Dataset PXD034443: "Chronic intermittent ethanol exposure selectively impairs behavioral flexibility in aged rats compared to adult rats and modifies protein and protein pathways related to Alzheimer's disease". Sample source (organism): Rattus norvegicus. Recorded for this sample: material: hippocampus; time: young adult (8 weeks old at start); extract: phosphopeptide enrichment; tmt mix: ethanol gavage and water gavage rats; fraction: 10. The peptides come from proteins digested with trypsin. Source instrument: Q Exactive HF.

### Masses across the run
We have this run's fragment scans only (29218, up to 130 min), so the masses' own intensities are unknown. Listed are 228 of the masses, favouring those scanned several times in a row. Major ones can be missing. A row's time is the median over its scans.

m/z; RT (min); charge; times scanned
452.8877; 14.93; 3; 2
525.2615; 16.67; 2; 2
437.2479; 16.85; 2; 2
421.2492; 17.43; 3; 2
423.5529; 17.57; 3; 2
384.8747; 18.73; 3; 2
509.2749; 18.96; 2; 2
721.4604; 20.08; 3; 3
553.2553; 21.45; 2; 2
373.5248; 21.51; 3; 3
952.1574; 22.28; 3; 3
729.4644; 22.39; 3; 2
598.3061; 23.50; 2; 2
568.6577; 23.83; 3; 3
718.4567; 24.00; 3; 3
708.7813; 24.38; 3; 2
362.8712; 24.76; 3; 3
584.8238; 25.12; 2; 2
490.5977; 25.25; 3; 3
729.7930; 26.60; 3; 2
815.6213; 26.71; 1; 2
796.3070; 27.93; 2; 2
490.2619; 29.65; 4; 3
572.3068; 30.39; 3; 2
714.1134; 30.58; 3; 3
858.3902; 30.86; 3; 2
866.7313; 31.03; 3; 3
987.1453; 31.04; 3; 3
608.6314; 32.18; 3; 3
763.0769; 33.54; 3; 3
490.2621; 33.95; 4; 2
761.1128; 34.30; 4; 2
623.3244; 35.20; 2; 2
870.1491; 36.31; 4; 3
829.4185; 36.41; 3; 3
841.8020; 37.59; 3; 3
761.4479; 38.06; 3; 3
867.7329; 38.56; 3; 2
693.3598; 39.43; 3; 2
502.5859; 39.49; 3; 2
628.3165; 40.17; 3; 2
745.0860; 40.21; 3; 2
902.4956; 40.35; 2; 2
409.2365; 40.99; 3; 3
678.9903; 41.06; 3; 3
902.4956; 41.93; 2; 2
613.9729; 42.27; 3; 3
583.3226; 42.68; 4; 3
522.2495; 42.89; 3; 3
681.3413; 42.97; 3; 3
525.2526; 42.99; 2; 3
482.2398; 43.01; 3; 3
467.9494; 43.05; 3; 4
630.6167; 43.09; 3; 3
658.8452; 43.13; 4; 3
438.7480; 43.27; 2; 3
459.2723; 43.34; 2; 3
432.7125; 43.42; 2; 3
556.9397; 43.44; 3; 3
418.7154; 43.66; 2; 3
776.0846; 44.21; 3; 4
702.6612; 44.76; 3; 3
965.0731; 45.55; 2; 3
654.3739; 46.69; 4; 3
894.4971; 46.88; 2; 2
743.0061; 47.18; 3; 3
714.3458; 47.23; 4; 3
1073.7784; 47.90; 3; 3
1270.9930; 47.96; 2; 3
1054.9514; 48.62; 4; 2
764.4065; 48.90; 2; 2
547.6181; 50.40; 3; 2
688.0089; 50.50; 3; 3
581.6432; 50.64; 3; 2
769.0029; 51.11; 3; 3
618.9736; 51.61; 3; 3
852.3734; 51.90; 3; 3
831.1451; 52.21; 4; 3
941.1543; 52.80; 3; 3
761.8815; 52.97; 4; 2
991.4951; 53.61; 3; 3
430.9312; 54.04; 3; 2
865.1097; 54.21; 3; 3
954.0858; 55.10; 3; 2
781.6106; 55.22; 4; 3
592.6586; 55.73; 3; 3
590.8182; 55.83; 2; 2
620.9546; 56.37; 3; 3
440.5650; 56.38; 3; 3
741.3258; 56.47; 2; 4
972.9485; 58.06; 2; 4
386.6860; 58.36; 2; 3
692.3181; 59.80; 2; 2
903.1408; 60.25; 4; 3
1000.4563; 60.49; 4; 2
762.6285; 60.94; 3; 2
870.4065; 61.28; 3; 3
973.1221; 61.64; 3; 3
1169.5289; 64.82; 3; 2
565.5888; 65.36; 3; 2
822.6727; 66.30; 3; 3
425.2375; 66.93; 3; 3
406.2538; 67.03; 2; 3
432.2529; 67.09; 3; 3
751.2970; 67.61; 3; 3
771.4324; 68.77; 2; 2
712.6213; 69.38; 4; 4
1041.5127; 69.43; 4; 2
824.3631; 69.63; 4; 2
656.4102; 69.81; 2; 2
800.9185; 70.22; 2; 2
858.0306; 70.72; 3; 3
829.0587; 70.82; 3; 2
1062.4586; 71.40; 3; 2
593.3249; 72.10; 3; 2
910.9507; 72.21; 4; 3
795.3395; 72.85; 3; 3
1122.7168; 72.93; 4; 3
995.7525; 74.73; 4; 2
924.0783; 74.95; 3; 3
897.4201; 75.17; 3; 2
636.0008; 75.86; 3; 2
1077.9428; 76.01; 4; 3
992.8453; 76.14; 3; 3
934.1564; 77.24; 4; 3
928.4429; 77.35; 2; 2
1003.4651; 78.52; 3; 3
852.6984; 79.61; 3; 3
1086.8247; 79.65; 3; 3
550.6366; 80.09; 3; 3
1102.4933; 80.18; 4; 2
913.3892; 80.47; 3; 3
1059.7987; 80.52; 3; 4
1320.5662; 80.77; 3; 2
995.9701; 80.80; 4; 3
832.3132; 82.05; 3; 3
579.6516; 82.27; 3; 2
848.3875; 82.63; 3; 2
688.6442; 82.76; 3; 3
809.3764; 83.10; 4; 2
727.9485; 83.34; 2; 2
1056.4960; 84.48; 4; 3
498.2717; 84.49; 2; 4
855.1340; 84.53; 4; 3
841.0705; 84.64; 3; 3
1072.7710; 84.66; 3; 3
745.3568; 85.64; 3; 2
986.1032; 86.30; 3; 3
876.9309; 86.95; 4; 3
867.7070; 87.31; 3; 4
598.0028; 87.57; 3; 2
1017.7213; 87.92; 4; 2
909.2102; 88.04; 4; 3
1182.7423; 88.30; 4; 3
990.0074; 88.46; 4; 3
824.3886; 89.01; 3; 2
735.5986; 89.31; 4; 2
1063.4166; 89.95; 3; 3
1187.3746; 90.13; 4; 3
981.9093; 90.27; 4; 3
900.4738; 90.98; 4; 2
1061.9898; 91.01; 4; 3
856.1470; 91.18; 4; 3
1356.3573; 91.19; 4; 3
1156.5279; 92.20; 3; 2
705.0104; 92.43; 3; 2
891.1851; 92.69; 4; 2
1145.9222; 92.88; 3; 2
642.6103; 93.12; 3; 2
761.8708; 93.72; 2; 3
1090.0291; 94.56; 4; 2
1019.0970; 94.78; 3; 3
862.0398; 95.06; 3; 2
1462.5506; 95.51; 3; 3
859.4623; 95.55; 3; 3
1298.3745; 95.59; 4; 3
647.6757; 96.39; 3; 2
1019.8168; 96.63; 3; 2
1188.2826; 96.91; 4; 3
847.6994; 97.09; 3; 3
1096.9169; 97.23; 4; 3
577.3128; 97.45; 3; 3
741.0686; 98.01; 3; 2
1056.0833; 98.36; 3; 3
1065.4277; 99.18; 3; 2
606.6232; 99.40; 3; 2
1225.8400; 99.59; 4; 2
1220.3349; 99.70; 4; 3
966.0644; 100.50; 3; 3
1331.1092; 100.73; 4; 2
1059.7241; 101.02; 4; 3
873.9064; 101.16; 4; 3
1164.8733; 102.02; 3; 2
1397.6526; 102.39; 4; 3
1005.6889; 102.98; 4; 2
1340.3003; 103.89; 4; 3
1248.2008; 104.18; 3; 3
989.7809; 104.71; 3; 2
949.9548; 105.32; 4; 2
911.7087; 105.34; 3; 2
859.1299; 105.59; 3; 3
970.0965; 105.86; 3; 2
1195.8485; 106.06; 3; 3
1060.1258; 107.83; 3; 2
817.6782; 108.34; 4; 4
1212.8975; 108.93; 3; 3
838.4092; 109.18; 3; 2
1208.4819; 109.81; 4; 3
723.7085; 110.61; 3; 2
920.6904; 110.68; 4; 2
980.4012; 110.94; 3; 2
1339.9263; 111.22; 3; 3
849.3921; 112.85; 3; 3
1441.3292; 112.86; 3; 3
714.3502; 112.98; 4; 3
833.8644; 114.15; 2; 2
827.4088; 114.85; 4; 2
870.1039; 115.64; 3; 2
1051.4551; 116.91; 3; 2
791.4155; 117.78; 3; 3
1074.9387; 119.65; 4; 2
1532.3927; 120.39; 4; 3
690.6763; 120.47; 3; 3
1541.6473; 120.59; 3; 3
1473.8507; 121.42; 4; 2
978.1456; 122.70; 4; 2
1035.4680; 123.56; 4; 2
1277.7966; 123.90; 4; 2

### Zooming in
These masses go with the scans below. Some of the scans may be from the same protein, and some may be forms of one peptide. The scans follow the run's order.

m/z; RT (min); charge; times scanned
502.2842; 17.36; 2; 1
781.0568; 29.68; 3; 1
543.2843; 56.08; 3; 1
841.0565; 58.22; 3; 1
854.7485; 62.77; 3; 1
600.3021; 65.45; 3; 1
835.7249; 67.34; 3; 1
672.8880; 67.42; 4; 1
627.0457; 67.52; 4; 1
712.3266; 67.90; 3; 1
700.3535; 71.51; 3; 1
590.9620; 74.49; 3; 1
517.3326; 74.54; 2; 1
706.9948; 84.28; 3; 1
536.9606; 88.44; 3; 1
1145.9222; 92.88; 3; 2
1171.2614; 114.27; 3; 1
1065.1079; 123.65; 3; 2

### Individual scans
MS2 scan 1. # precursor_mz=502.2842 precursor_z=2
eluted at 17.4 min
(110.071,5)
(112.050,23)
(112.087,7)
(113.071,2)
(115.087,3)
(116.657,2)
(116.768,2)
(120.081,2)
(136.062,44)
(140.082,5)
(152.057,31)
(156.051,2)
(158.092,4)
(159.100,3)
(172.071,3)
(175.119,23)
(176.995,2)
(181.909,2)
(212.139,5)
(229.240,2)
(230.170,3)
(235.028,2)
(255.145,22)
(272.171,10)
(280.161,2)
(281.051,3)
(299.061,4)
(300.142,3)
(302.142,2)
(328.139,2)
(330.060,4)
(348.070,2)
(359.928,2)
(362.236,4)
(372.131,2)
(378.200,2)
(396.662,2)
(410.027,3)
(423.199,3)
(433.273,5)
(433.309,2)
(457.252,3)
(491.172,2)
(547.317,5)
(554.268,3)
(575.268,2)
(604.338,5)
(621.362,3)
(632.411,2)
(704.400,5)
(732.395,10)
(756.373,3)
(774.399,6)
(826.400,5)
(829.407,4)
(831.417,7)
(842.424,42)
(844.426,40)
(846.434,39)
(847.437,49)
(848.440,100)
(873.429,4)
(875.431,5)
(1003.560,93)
What each peak is:
- 112.087: imm(R-NH3)
- 158.092: y1-NH3
- 175.119: y1
- 255.145: y2-NH3
- 272.171: y2
- 362.236: b1
- 433.273: b2
- 457.252: y4
- 547.317: b3
- 554.268: y5-NH3
- 604.338: b4
- 704.400: a5
- 732.395: b5
- 1003.560: prec
Candidate peptides: {"[+304.2071]-GANGQPR": "very likely, 90%"}
From: Coronin-7 (Coro7, O35828)

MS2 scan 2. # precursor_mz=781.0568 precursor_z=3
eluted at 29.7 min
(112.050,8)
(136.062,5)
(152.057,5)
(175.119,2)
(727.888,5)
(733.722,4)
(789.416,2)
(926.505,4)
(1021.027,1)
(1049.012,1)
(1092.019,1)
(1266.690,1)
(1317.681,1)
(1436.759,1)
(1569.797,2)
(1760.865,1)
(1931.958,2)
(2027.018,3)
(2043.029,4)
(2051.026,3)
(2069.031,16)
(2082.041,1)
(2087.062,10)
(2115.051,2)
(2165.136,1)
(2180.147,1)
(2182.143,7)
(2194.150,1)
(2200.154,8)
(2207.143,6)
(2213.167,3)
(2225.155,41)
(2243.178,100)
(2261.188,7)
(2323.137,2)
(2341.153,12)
What each peak is:
- 175.119: y1
- 727.888: y13++
- 789.416: b5-H3PO4
- 926.505: y8
- 1266.690: y11
- 1317.681: b10-H3PO4
- 1436.759: y13-H2O
- 1569.797: y14
- 2341.153: prec
Candidate peptides: {"[+304.2071]-S[+79.9663]GSRDSTPSRPTQQPLSR": "toss-up, 60%", "[+304.2071]-SGS[+79.9663]RDSTPSRPTQQPLSR": "long shot, 30%"}
From: Adenomatous polyposis coli protein (Apc, P70478)

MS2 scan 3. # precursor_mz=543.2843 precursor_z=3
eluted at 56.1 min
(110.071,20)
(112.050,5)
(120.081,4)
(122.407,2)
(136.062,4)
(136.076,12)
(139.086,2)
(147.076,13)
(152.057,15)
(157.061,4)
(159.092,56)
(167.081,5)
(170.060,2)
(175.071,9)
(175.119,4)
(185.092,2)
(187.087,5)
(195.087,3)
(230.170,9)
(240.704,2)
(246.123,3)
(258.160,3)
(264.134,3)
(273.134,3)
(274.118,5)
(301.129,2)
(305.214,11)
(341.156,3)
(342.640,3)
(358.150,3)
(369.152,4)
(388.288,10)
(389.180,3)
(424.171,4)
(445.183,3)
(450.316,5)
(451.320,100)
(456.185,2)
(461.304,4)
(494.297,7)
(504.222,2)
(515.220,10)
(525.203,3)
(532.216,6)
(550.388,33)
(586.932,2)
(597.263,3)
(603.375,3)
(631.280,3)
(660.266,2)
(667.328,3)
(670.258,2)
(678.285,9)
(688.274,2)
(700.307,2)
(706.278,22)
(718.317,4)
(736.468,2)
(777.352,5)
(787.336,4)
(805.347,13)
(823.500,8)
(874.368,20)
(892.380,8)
What each peak is:
- 110.071: imm(H)
- 136.076: imm(Y)
- 147.076: a2
- 157.061: b2-H2O
- 159.092: imm(W)
- 175.071: b2
- 195.087: int GH
- 246.123: int SW-CO
- 273.134: int HY-CO
- 274.118: int SW
- 301.129: int HY
- 305.214: whole tag
- 358.150: int GHY
- 369.152: int SSGH
- 445.183: int SGHY
- 451.320: y1
- 525.203: b6-H2O
- 550.388: y2
- 678.285: a7
- 688.274: b7-H2O
- 706.278: b7
- 736.468: y3
- 777.352: a8
- 787.336: b8-H2O
- 805.347: b8
- 823.500: y4
- 874.368: b9-H2O
- 892.380: b9
Candidate peptides: {"SSSSGHYVSWVK[+304.2071]": "near certain, 99%"}
From: Ubiquitin carboxyl-terminal hydrolase (Usp14, Q5U2N2)

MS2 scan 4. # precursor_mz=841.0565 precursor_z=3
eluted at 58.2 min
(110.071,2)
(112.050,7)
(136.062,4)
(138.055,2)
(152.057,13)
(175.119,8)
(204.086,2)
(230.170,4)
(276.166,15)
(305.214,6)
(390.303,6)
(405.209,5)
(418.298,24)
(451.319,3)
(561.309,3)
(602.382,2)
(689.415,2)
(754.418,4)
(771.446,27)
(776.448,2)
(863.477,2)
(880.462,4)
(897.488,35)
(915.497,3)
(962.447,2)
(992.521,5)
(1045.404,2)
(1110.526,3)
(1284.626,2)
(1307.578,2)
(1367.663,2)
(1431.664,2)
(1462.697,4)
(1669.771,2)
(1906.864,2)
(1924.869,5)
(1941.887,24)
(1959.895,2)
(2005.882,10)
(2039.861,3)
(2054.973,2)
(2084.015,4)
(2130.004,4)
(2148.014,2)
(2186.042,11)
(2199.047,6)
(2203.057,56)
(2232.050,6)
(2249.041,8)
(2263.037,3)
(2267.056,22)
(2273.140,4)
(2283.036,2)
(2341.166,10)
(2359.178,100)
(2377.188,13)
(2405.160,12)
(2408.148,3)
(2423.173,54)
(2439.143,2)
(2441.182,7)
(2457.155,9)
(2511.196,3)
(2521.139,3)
What each peak is:
- 175.119: y1
- 276.166: y2
- 305.214: whole tag
- 390.303: a1
- 405.209: y3
- 418.298: b1
- 561.309: y4
- 602.382: b3
- 689.415: b4
- 754.418: y6-NH3
- 771.446: y6
- 776.448: b5
- 863.477: b6
- 897.488: y8-H3PO4
- 992.521: b7
- 1284.626: y12-H3PO4
- 1307.578: y11-H2O
- 1431.664: y13-H3PO4
- 1462.697: b12-CH4SO
- 2005.882: y19-H3PO4
- 2039.861: y19-CH4SO
- 2148.014: b18-H3PO4
- 2283.036: b19-CH4SO
- 2521.139: prec
Candidate peptides: {"[+304.2071]-LPSSSSEM[+15.9949]GSQDGS[+79.9663]PLRETR": "very likely, 90%", "[+304.2071]-LPSSSSEM[+15.9949]GS[+79.9663]QDGSPLRETR": "long shot, 10%"}
From: Glutathione hydrolase 7 (Ggt7, Q99MZ4)

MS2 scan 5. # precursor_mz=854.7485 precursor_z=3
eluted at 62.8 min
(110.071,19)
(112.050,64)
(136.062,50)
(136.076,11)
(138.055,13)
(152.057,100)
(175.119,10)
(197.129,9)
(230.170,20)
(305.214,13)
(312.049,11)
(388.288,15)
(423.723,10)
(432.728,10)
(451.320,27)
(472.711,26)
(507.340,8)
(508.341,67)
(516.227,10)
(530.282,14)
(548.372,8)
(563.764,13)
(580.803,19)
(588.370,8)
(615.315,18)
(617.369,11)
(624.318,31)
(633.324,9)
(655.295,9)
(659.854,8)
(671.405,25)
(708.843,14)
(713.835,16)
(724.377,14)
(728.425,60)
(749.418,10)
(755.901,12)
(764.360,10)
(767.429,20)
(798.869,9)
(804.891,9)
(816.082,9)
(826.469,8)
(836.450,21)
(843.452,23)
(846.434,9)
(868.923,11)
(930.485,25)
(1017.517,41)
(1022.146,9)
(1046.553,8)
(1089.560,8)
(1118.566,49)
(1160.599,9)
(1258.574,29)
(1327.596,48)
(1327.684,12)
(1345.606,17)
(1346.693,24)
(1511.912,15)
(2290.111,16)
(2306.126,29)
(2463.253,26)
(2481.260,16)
What each peak is:
- 136.076: imm(Y)
- 305.214: whole tag
- 423.723: b5-H3PO4++
- 451.320: y1
- 472.711: b5++
- 508.341: y2
- 516.227: b6++
- 563.764: b7-H2O++
- 580.803: b8-H3PO4++
- 617.369: b3-H3PO4
- 624.318: b9-H3PO4++
- 671.405: y3
- 713.835: b10-H2O++
- 724.377: b11-H3PO4++
- 728.425: y4
- 764.360: b11-H2O++
- 843.452: y5
- 846.434: b5-H3PO4
- 868.923: b14-H3PO4++
- 930.485: y6
- 1017.517: y7
- 1046.553: b7-H3PO4
- 1118.566: y8
- 1160.599: b8-H3PO4
- 1258.574: b8
- 1327.596: b9-H2O
- 1345.606: b9
- 1346.693: b10-H3PO4
Candidate peptides: {"[+304.2071]-RSS[+79.9663]NDSLNSVTSSDGYGK[+304.2071]": "toss-up, 55%", "[+304.2071]-RS[+79.9663]SNDSLNSVTSSDGYGK[+304.2071]": "long shot, 35%", "[+304.2071]-RSSNDS[+79.9663]LNSVTSSDGYGK[+304.2071]": "long shot, 5%"}
From: Adenomatous polyposis coli protein (Apc, P70478)

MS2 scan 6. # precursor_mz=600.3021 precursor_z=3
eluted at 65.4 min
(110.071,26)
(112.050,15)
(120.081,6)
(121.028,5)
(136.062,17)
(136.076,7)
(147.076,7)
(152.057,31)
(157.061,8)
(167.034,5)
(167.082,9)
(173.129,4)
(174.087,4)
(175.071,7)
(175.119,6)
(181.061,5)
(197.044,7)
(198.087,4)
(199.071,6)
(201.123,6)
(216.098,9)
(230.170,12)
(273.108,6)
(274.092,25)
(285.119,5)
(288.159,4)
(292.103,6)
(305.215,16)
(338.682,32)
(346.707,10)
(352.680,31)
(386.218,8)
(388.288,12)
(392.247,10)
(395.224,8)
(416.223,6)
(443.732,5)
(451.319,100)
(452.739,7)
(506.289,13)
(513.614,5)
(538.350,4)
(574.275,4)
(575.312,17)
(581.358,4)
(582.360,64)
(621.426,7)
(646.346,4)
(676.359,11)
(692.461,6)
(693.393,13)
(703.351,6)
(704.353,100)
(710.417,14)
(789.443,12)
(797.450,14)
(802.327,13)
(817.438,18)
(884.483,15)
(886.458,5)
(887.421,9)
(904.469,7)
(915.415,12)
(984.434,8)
What each peak is:
- 147.076: int SS-CO
- 157.061: int SS-H2O
- 173.129: int IS-CO
- 175.071: int SS
- 198.087: int SQ-H2O
- 201.123: int IS
- 216.098: int SQ
- 305.215: whole tag
- 392.247: b1
- 451.319: y1
- 506.289: b2
- 575.312: b3-H3PO4
- 582.360: y2
- 693.393: y3-NH3
- 704.353: b4-H3PO4
- 710.417: y3
- 797.450: y4
- 802.327: b4
- 817.438: b5-H3PO4
- 884.483: y5
- 887.421: a5
- 904.469: b6-H3PO4
- 915.415: b5
- 984.434: b6-H2O
Candidate peptides: {"[+304.2071]-SNS[+79.9663]EISSQMK[+304.2071]": "near certain, 99%"}
From: Adenomatous polyposis coli protein (Apc, P70478)

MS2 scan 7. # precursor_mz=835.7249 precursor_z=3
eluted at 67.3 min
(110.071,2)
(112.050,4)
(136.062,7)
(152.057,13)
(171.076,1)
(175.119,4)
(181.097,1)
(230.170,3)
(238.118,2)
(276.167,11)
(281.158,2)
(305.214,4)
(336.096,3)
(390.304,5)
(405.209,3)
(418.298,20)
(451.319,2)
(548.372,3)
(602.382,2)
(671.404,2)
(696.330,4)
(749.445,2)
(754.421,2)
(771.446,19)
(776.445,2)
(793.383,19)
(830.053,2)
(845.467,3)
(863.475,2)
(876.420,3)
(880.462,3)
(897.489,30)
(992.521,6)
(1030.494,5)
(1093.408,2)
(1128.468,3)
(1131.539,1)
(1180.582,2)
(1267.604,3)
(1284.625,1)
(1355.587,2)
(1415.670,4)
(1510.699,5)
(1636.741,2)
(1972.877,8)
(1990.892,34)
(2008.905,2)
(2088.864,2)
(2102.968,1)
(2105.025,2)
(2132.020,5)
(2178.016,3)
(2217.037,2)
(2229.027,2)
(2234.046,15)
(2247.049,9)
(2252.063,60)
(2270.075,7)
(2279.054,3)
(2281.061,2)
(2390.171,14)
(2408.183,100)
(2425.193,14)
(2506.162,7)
Compared with scan 4, this peptide measures about 15.99 Da lighter. Recurring here: that scan's b3, b5, b6, b7, y1, y2, y3 and y6.
What each peak is:
- 175.119: y1
- 276.167: y2
- 281.158: y4++
- 305.214: whole tag
- 390.304: a1
- 405.209: y3
- 418.298: b1
- 602.382: b3
- 671.404: b4-H2O
- 754.421: y6-NH3
- 771.446: y6
- 776.445: b5
- 830.053: prec-NH3+++
- 845.467: b6-H2O
- 863.475: b6
- 897.489: y8-H3PO4
- 992.521: b7
- 1180.582: b9
- 1267.604: b10
- 1284.625: y12-H3PO4
- 1415.670: y13-H3PO4
- 1510.699: b12
- 1636.741: b14-H3PO4
- 2132.020: b18-H3PO4
Candidate peptides: {"[+304.2071]-LPSSSSEMGSQDGS[+79.9663]PLRETR": "near certain, 99%"}
From: Glutathione hydrolase 7 (Ggt7, Q99MZ4)

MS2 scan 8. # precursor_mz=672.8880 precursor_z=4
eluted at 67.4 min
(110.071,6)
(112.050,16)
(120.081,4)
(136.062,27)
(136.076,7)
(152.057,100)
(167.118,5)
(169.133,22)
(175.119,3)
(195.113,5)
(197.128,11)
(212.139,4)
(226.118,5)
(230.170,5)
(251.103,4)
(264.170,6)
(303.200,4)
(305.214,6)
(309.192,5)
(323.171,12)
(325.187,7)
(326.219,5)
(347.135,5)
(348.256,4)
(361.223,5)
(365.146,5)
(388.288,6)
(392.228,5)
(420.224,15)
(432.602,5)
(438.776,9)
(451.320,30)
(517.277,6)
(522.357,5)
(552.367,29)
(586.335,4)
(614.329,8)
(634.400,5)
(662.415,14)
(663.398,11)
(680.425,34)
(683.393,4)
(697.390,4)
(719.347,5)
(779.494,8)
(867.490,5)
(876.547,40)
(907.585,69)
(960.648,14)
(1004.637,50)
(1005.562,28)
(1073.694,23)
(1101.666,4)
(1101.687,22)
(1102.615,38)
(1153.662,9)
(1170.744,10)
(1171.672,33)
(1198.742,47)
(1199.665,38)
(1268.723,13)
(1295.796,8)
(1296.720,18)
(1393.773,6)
What each peak is:
- 167.118: int PP-CO
- 169.133: int PV-CO
- 195.113: int PP
- 197.128: int PV
- 226.118: int PQ
- 305.214: whole tag
- 323.171: int PPQ
- 325.187: int QPV
- 420.224: int PPPQ
- 438.776: y5++
- 451.320: y1
- 517.277: int PPPPQ
- 552.367: y2
- 614.329: int PPPPPQ
- 662.415: y3-H2O
- 663.398: y3-NH3
- 680.425: y3
- 697.390: b7++
- 779.494: y4
- 876.547: y5
- 907.585: b3-H3PO4
- 1004.637: b4-H3PO4
- 1005.562: b3
- 1101.666: y7
- 1101.687: b5-H3PO4
- 1102.615: b4
- 1171.672: a5
- 1198.742: b6-H3PO4
- 1199.665: b5
- 1268.723: a6
- 1295.796: b7-H3PO4
- 1296.720: b6
- 1393.773: b7
Candidate peptides: {"[+304.2071]-SK[+304.2071]T[+79.9663]PPPPPPPQPVQTK[+304.2071]": "very likely, 85%", "[+304.2071]-S[+79.9663]K[+304.2071]TPPPPPPPQPVQTK[+304.2071]": "long shot, 10%"}
From: Adenomatous polyposis coli protein (Apc, P70478)

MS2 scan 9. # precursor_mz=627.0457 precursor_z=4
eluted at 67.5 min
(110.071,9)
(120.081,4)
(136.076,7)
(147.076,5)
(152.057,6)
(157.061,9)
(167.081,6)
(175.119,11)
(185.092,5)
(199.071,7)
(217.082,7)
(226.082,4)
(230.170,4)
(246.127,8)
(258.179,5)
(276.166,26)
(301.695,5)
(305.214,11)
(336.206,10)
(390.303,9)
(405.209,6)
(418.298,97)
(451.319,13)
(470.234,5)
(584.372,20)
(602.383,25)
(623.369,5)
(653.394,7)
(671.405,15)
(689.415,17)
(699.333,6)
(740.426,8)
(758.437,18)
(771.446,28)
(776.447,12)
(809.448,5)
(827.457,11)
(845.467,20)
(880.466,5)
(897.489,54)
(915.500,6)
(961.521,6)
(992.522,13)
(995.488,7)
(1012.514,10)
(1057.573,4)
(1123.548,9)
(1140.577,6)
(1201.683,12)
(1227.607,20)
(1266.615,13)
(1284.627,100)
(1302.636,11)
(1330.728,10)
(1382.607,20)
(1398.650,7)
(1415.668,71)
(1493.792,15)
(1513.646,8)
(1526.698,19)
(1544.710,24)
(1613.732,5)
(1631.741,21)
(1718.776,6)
Same neutral mass as scan 7, in a different charge state and at about the same time. The peaks in common include that scan's b1, b3, b5, b7, y1, y2, y3 and y6.
What each peak is:
- 167.081: int PS-H2O
- 175.119: y1
- 185.092: int PS
- 199.071: int SE-H2O
- 217.082: int SE
- 276.166: y2
- 305.214: whole tag
- 390.303: a1
- 405.209: y3
- 418.298: b1
- 584.372: b3-H2O
- 602.383: b3
- 671.405: b4-H2O
- 689.415: b4
- 758.437: b5-H2O
- 771.446: y6
- 776.447: b5
- 845.467: b6-H2O
- 897.489: y8-H3PO4
- 992.522: b7
- 1012.514: y9-H3PO4
- 1140.577: y10-H3PO4
- 1227.607: y11-H3PO4
- 1284.627: y12-H3PO4
- 1382.607: y12
- 1415.668: y13-H3PO4
- 1513.646: y13
- 1544.710: y14-H3PO4
- 1631.741: y15-H3PO4
- 1718.776: y16-H3PO4
Candidate peptides: {"[+304.2071]-LPSSSSEMGSQDGS[+79.9663]PLRETR": "very likely, 95%"}
From: Glutathione hydrolase 7 (Ggt7, Q99MZ4)

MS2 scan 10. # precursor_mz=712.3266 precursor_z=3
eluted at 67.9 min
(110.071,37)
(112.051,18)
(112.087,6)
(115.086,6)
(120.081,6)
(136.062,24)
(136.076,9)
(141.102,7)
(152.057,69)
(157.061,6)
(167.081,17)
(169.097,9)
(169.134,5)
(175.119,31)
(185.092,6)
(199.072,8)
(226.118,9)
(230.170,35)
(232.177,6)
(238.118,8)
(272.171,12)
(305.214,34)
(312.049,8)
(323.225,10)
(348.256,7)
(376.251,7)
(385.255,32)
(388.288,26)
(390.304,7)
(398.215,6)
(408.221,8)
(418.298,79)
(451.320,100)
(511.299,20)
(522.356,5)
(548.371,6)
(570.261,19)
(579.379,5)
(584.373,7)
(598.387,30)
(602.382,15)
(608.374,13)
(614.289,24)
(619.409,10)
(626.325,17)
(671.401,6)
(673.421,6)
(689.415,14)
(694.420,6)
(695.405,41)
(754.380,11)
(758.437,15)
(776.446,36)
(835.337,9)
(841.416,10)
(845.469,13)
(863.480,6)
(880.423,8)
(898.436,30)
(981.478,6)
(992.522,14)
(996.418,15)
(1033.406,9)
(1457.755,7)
Against scan 4, this peptide measures about 386.19 Da lighter. Recurring here: that scan's b1, b3, b4, b5, b6, b7 and y1. Shifted by that mass: scan 4's y6 to 385.255 (y3 here).
What each peak is:
- 112.087: imm(R-NH3)
- 175.119: y1
- 305.214: whole tag
- 385.255: y3
- 390.304: a1
- 418.298: b1
- 511.299: y5-H3PO4
- 584.373: b3-H2O
- 602.382: b3
- 626.325: y6-H3PO4
- 671.401: b4-H2O
- 689.415: b4
- 754.380: y7-H3PO4
- 758.437: b5-H2O
- 776.446: b5
- 835.337: y7-NH3
- 841.416: y8-H3PO4
- 845.469: b6-H2O
- 863.480: b6
- 898.436: y9-H3PO4
- 992.522: b7
- 996.418: y9
Candidate peptides: {"[+304.2071]-LPSSSSEM[+15.9949]GSQDGS[+79.9663]PLR": "near certain, 99%"}
From: Glutathione hydrolase 7 (Ggt7, Q99MZ4)

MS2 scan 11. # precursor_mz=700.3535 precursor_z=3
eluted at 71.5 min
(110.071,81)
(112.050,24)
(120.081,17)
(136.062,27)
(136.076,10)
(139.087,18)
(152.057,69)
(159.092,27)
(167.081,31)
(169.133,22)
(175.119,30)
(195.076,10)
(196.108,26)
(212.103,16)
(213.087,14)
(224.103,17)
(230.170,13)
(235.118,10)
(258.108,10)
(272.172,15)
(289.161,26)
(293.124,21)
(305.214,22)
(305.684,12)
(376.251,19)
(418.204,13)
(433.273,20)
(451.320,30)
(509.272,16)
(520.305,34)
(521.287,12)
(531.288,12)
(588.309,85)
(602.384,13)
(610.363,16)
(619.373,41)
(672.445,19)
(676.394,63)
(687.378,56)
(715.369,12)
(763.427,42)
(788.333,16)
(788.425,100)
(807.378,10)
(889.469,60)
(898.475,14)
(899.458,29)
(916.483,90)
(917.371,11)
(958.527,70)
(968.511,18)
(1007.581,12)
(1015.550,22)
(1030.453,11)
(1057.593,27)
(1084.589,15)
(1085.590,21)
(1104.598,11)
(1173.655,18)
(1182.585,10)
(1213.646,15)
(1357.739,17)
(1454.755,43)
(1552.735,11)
What each peak is:
- 175.119: y1
- 289.161: y2
- 305.214: whole tag
- 418.204: y3
- 433.273: b1
- 520.305: b2
- 531.288: y4
- 588.309: y5
- 619.373: b3
- 676.394: b4
- 687.378: y6
- 763.427: b5
- 788.425: y7
- 889.469: b7-H3PO4
- 898.475: y8-H2O
- 899.458: y8-NH3
- 916.483: y8
- 1015.550: y9
- 1085.590: b9-H3PO4
- 1213.646: b10-H3PO4
Candidate peptides: {"[+304.2071]-QSVGSGS[+79.9663]PVQTVGLENR": "near certain, 98%"}
From: Adenomatous polyposis coli protein (Apc, P70478)

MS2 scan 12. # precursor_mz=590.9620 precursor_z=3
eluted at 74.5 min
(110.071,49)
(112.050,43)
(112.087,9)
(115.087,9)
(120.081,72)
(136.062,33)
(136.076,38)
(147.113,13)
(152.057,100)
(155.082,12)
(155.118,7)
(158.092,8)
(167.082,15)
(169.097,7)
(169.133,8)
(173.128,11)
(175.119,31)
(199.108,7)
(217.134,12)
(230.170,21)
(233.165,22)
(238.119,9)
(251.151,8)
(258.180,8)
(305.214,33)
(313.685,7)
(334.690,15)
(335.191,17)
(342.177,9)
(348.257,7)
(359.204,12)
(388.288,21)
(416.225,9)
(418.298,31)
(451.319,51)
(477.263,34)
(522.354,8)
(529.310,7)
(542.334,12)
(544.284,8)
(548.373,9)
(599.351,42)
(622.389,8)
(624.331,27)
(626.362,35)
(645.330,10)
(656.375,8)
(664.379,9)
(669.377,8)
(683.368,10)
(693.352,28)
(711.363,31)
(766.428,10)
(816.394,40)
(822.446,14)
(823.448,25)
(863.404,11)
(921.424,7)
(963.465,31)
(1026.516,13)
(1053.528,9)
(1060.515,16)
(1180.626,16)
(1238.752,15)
What each peak is:
- 112.087: imm(R-NH3)
- 120.081: imm(F)
- 158.092: y1-NH3
- 175.119: y1
- 305.214: whole tag
- 342.177: y3-NH3
- 359.204: y3
- 416.225: y4
- 477.263: b2
- 544.284: y5
- 624.331: b3
- 645.330: y6
- 683.368: a4
- 693.352: b4-H2O
- 711.363: b4
- 816.394: y8
- 963.465: y9
- 1060.515: y10
Candidate peptides: {"[+304.2071]-GDFSPFGNTQGPSR": "near certain, 99%"}
From: Rab3 GTPase-activating protein non-catalytic subunit (Rab3gap2, Q5U1Z0)

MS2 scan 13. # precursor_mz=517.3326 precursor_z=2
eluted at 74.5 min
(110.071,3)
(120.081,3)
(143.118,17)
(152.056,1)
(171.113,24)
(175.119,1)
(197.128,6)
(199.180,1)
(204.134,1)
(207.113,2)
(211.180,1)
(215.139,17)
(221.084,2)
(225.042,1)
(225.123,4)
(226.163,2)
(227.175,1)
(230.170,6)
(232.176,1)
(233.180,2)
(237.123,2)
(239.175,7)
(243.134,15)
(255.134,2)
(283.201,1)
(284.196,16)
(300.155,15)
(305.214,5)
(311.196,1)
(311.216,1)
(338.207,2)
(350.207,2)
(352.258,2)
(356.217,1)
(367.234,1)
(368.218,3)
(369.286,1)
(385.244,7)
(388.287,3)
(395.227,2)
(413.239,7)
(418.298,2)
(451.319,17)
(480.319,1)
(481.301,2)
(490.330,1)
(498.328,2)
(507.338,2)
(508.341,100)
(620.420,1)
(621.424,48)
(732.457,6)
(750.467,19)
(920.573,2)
What each peak is:
- 143.118: a2
- 171.113: b2
- 215.139: int IE-CO
- 225.123: int IE-H2O
- 243.134: int IE
- 284.196: b3
- 300.155: int GIE
- 305.214: whole tag
- 338.207: int IEI-H2O
- 356.217: int IEI
- 385.244: a4
- 395.227: b4-H2O
- 413.239: b4
- 451.319: y1
- 490.330: y2-H2O
- 508.341: y2
- 621.424: y3
- 732.457: y4-H2O
- 750.467: y4
- 920.573: y6
Candidate peptides: {"LGIEIGK[+304.2071]": "toss-up, 50%", "LGLELGK[+304.2071]": "toss-up, 50%"}
From: Protein phosphatase 1, regulatory subunit 13B (Ppp1r13b, A0ABK0LM46) (or a close relative)

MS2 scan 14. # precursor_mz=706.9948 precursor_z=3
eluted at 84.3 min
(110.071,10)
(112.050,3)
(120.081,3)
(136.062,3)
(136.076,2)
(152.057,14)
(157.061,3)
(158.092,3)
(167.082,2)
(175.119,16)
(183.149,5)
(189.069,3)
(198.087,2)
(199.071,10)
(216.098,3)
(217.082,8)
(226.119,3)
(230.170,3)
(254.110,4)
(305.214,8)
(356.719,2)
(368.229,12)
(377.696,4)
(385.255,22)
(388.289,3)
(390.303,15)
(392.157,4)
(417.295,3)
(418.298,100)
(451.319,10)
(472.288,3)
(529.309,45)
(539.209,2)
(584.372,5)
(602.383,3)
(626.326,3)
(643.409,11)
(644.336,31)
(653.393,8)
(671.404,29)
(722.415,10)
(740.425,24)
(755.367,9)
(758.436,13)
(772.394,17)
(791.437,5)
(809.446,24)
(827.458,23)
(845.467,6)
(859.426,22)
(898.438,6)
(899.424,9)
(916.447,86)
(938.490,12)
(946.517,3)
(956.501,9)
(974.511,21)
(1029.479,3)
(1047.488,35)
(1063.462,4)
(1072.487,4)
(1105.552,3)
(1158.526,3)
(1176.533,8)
Compared with scan 10, the neutral mass is about 16.00 Da lighter. Recurring here: scan 10's b1, b3, y1 and y3.
What each peak is:
- 158.092: y1-NH3
- 175.119: y1
- 189.069: int MG
- 198.087: int SQ-H2O
- 199.071: int SE-H2O
- 216.098: int SQ
- 217.082: int SE
- 305.214: whole tag
- 368.229: y3-NH3
- 377.696: y7-H2O++
- 385.255: y3
- 390.303: a1
- 418.298: b1
- 472.288: y4
- 529.309: y5
- 584.372: b3-H2O
- 602.383: b3
- 626.326: y6-H2O
- 644.336: y6
- 671.404: b4-H3PO4
- 755.367: y7-NH3
- 758.436: b5-H3PO4
- 772.394: y7
- 845.467: b6-H3PO4
- 859.426: y8
- 898.438: y9-H2O
- 899.424: y9-NH3
- 916.447: y9
- 974.511: b7-H3PO4
- 1029.479: y10-H2O
- 1047.488: y10
- 1072.487: b7
- 1105.552: b8-H3PO4
- 1158.526: y11-H2O
- 1176.533: y11
Candidate peptides: {"[+304.2071]-LPSS[+79.9663]SSEMGSQDGSPLR": "toss-up, 50%", "[+304.2071]-LPSSS[+79.9663]SEMGSQDGSPLR": "long shot, 25%", "[+304.2071]-LPSSSS[+79.9663]EMGSQDGSPLR": "long shot, 15%"}
From: Glutathione hydrolase 7 (Ggt7, Q99MZ4)

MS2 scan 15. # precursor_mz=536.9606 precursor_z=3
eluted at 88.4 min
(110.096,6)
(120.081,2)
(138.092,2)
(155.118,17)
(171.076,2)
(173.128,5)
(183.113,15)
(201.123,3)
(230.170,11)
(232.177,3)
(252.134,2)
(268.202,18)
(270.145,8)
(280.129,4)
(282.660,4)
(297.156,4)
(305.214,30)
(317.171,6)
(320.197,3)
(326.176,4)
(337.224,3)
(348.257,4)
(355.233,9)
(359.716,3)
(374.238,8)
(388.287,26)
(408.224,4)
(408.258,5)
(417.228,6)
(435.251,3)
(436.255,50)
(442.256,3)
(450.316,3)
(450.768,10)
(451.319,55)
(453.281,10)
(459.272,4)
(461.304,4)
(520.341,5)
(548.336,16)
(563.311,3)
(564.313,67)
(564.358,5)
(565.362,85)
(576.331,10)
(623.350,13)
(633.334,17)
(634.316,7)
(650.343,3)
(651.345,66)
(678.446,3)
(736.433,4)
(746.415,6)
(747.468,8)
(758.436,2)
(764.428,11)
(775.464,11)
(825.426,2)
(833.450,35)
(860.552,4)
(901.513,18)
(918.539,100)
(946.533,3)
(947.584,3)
What each peak is:
- 173.128: int SL-CO
- 183.113: int SL-H2O
- 201.123: int SL
- 305.214: whole tag
- 374.238: y4-H3PO4++
- 408.258: a1
- 436.255: b1
- 451.319: y1
- 548.336: y2-NH3
- 564.313: b2
- 565.362: y2
- 623.350: a3
- 633.334: b3-H2O
- 634.316: b3-NH3
- 651.345: b3
- 678.446: y3
- 736.433: a4
- 746.415: b4-H2O
- 747.468: y4-H3PO4
- 764.428: b4
- 833.450: b5-H3PO4
- 860.552: y5-H3PO4
- 946.533: b6-H3PO4
- 947.584: y6-H3PO4
Candidate peptides: {"[+304.2071]-MQSLS[+79.9663]LNK[+304.2071]": "near certain, 99%"}
From: 28 kDa heat- and acid-stable phosphoprotein (Pdap1, Q62785)

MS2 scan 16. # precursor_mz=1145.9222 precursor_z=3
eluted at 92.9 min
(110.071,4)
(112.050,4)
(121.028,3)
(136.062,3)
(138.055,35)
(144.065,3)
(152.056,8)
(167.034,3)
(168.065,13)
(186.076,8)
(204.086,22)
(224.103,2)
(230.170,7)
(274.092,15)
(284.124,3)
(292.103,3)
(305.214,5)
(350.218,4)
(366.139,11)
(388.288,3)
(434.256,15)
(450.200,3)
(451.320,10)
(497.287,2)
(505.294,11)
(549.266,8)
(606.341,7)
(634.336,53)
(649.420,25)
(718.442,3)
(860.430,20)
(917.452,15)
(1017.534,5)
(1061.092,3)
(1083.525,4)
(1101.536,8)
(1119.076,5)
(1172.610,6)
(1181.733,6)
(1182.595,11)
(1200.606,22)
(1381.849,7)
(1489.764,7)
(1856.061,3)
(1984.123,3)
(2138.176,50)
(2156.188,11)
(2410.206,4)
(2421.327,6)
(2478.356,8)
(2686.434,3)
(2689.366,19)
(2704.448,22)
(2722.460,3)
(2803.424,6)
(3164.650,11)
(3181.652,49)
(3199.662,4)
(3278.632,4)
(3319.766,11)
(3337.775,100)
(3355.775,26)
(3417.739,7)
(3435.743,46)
What each peak is:
- 284.124: int PEG
- 305.214: whole tag
- 434.256: b1
- 451.320: y1
- 505.294: b2
- 606.341: a3
- 634.336: b3
- 649.420: y3
- 718.442: y4-H3PO4
- 860.430: b5
- 917.452: b6
- 1083.525: b8-H2O
- 1101.536: b8
- 1172.610: a9
- 1181.733: y8-H3PO4
- 1182.595: b9-H2O
- 1200.606: b9
- 1381.849: y10-H3PO4
- 2138.176: y18-H3PO4
- 2410.206: b21
- 2421.327: y21-H3PO4
- 2478.356: y22-H3PO4
- 2689.366: b24-H3PO4
- 2704.448: y24-H3PO4
- 3435.743: prec
Candidate peptides: {"[+304.2071]-EAEPEGPSVPGEGSTVESLPRPLS[+79.9663]PTK[+304.2071]": "near certain, 99%"}
From: Protein phosphatase 1, regulatory subunit 13B (Ppp1r13b, A0ABK0LM46)

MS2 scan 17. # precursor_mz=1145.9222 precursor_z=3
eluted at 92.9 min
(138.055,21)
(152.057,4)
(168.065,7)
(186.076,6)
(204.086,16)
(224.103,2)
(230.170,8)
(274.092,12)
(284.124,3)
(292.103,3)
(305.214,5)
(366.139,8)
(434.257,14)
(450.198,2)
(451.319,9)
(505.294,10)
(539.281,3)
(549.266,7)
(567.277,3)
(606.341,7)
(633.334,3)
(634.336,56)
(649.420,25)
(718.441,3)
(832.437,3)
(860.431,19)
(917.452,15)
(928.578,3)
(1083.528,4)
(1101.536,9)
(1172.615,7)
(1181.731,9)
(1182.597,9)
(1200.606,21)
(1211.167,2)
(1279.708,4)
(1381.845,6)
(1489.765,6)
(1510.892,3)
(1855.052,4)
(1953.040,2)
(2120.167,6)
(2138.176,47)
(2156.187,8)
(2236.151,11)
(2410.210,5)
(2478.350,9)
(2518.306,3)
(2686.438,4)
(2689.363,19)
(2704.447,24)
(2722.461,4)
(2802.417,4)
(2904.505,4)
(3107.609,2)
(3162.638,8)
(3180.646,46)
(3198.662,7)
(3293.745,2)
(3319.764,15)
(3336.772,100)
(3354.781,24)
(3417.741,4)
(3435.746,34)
Same precursor as scan 16 and at about the same time. Shared peaks include that scan's b3, b5, b6, b8, b9, b21, y1 and y3.
What each peak is:
- 284.124: int PEG
- 305.214: whole tag
- 434.257: b1
- 451.319: y1
- 505.294: b2
- 567.277: int PEGPSV
- 606.341: a3
- 634.336: b3
- 649.420: y3
- 718.441: y4-H3PO4
- 832.437: a5
- 860.431: b5
- 917.452: b6
- 928.578: y6-H3PO4
- 1083.528: b8-H2O
- 1101.536: b8
- 1172.615: a9
- 1181.731: y8-H3PO4
- 1182.597: b9-H2O
- 1200.606: b9
- 1211.167: y21-H3PO4++
- 1279.708: y8
- 1381.845: y10-H3PO4
- 1510.892: y11-H3PO4
- 1855.052: y15-H3PO4
- 1953.040: y15
- 2138.176: y18-H3PO4
- 2236.151: y18
- 2410.210: b21
- 2478.350: y22-H3PO4
- 2689.363: b24-H3PO4
- 2704.447: y24-H3PO4
- 2802.417: y24
- 2904.505: y26-H3PO4
- 3435.746: prec
Candidate peptides: {"[+304.2071]-EAEPEGPSVPGEGSTVESLPRPLS[+79.9663]PTK[+304.2071]": "near certain, 99%"}
From: Protein phosphatase 1, regulatory subunit 13B (Ppp1r13b, A0ABK0LM46)

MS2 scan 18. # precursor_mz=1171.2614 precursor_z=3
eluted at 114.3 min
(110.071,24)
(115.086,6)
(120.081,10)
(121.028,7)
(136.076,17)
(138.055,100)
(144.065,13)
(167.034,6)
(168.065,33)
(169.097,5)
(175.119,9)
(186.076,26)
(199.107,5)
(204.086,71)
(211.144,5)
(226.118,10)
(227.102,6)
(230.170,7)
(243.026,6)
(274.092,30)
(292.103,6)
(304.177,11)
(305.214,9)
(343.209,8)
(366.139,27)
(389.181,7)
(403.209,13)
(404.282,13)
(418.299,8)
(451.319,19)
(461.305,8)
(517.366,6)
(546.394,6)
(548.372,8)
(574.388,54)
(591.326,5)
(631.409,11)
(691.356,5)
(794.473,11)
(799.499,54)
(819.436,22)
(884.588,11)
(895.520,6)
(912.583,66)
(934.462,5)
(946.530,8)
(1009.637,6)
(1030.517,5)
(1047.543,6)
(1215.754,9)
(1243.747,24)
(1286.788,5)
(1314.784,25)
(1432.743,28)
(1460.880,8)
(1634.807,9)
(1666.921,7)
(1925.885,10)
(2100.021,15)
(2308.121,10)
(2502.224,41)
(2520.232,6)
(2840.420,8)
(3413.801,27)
What each peak is:
- 110.071: imm(H)
- 120.081: imm(F)
- 169.097: int AP
- 175.119: y1
- 199.107: int PE-CO
- 211.144: int LP
- 226.118: int PQ
- 227.102: int PE
- 305.214: whole tag
- 343.209: y3
- 403.209: int PPHA
- 404.282: b1
- 461.305: b2
- 546.394: a3
- 574.388: b3
- 591.326: y5
- 799.499: b5
- 819.436: y7
- 884.588: a6
- 912.583: b6
- 934.462: y8
- 1009.637: b7
- 1030.517: y9-NH3
- 1047.543: y9
- 1215.754: a9
- 1243.747: b9
- 1286.788: a10
- 1314.784: b10
- 1432.743: y13
- 1634.807: y15
- 1666.921: b14-H3PO4
- 2100.021: y20-H3PO4
- 2308.121: y22-H3PO4
- 2502.224: y24-H3PO4
- 2840.420: y27-H3PO4
Candidate peptides: {"[+304.2071]-VGLPQLPPHAPEGS[+79.9663]ISDGTNILDEVTFPAR": "very likely, 95%", "[+304.2071]-VGLPQLPPHAPEGSIS[+79.9663]DGTNILDEVTFPAR": "long shot, 5%"}
From: Modulator of VRAC current 1 (Mlc1, D4ABB2)

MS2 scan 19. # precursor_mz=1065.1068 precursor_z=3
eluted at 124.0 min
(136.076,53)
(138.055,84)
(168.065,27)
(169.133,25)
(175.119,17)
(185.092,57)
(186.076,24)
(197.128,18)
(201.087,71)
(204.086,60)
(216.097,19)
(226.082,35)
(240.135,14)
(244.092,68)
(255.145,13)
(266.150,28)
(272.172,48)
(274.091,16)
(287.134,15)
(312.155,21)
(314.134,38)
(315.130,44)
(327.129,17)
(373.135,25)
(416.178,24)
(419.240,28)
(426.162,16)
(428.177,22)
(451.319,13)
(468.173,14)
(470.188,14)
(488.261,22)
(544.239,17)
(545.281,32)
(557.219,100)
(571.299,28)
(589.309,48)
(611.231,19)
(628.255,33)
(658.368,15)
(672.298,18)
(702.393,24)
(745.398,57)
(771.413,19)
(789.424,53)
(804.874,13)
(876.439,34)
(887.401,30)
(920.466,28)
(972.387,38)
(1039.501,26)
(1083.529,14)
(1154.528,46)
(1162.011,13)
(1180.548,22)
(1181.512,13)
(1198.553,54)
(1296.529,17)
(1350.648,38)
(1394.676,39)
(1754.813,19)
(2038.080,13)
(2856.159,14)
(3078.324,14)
What each peak is:
- 136.076: imm(Y)
- 169.133: int PV-CO
- 175.119: y1
- 185.092: b2
- 197.128: int PV
- 201.087: int AE
- 216.097: int SQ
- 226.082: int EN-H2O
- 244.092: int EN
- 255.145: y2-NH3
- 272.172: y2
- 287.134: int ASQ
- 312.155: int PVD
- 314.134: b3
- 315.130: int AEN
- 373.135: int ENE
- 416.178: int EASQ
- 419.240: y3
- 428.177: b4
- 488.261: y4-H3PO4
- 557.219: b5
- 589.309: y5-H3PO4
- 611.231: b6-NH3
- 628.255: b6
- 702.393: y6-H3PO4
- 789.424: y7-H3PO4
- 887.401: y7
- 920.466: y8-H3PO4
- 972.387: b9
- 1083.529: y9-H3PO4
- 1181.512: y9
- 1198.553: y10-H3PO4
- 1296.529: y10
- 1394.676: y12-H3PO4
Candidate peptides: {"[+42.0106]-AAENEASQESALGAYS[+79.9663]PVDYMSITS[+79.9663]FPR": "very likely, 85%", "[+42.0106]-AAENEASQES[+79.9663]ALGAYSPVDYMSITS[+79.9663]FPR": "long shot, 10%"}
From: Glutathione hydrolase 7 (Ggt7, Q99MZ4)

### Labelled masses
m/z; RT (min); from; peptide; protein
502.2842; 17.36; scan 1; [+304.2071]-GANGQPR; Coro7
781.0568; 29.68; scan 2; [+304.2071]-S[+79.9663]GSRDSTPSRPTQQPLSR (site uncertain); Apc
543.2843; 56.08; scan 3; SSSSGHYVSWVK[+304.2071]; Usp14
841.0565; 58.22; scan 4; [+304.2071]-LPSSSSEM[+15.9949]GSQDGS[+79.9663]PLRETR (site uncertain); Ggt7
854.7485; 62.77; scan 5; [+304.2071]-RSS[+79.9663]NDSLNSVTSSDGYGK[+304.2071] (site uncertain); Apc
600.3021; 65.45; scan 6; [+304.2071]-SNS[+79.9663]EISSQMK[+304.2071]; Apc
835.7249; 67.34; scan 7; [+304.2071]-LPSSSSEMGSQDGS[+79.9663]PLRETR; Ggt7
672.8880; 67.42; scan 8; [+304.2071]-SK[+304.2071]T[+79.9663]PPPPPPPQPVQTK[+304.2071] (site uncertain); Apc
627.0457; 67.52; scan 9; [+304.2071]-LPSSSSEMGSQDGS[+79.9663]PLRETR; Ggt7
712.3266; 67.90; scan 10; [+304.2071]-LPSSSSEM[+15.9949]GSQDGS[+79.9663]PLR; Ggt7
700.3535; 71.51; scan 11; [+304.2071]-QSVGSGS[+79.9663]PVQTVGLENR; Apc
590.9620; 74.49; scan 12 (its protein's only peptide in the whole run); [+304.2071]-GDFSPFGNTQGPSR; Rab3gap2 (rests on one peptide)
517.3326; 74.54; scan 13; LGIEIGK[+304.2071] (I or L uncertain); Ppp1r13b (or a close relative)
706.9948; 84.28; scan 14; [+304.2071]-LPSS[+79.9663]SSEMGSQDGSPLR (site uncertain); Ggt7
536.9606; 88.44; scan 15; [+304.2071]-MQSLS[+79.9663]LNK[+304.2071]; Pdap1
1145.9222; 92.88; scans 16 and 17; [+304.2071]-EAEPEGPSVPGEGSTVESLPRPLS[+79.9663]PTK[+304.2071]; Ppp1r13b
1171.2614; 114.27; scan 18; [+304.2071]-VGLPQLPPHAPEGS[+79.9663]ISDGTNILDEVTFPAR (site uncertain); Mlc1
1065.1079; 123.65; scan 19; [+42.0106]-AAENEASQESALGAYS[+79.9663]PVDYMSITS[+79.9663]FPR (site uncertain); Ggt7

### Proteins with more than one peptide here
- Scans 2, 5, 6, 8 and 11: 5 peptides of Adenomatous polyposis coli protein (Apc, P70478). These scans cover residues 956-973, 1433-1448, 2205-2214, 2302-2319 and 2704-2720 of its 2842 residues.
- Scans 4, 7, 9, 10, 14 and 19: 3 peptides of Glutathione hydrolase 7 (Ggt7, Q99MZ4). These scans cover residues 2-29 and 70-89 of its 662 residues.
- Scans 13, 16 and 17: 2 peptides of Protein phosphatase 1, regulatory subunit 13B (Ppp1r13b, A0ABK0LM46). These scans cover residues 536-542 and 744-770 of its 1185 residues. 1 of the peptides could also come from a close relative.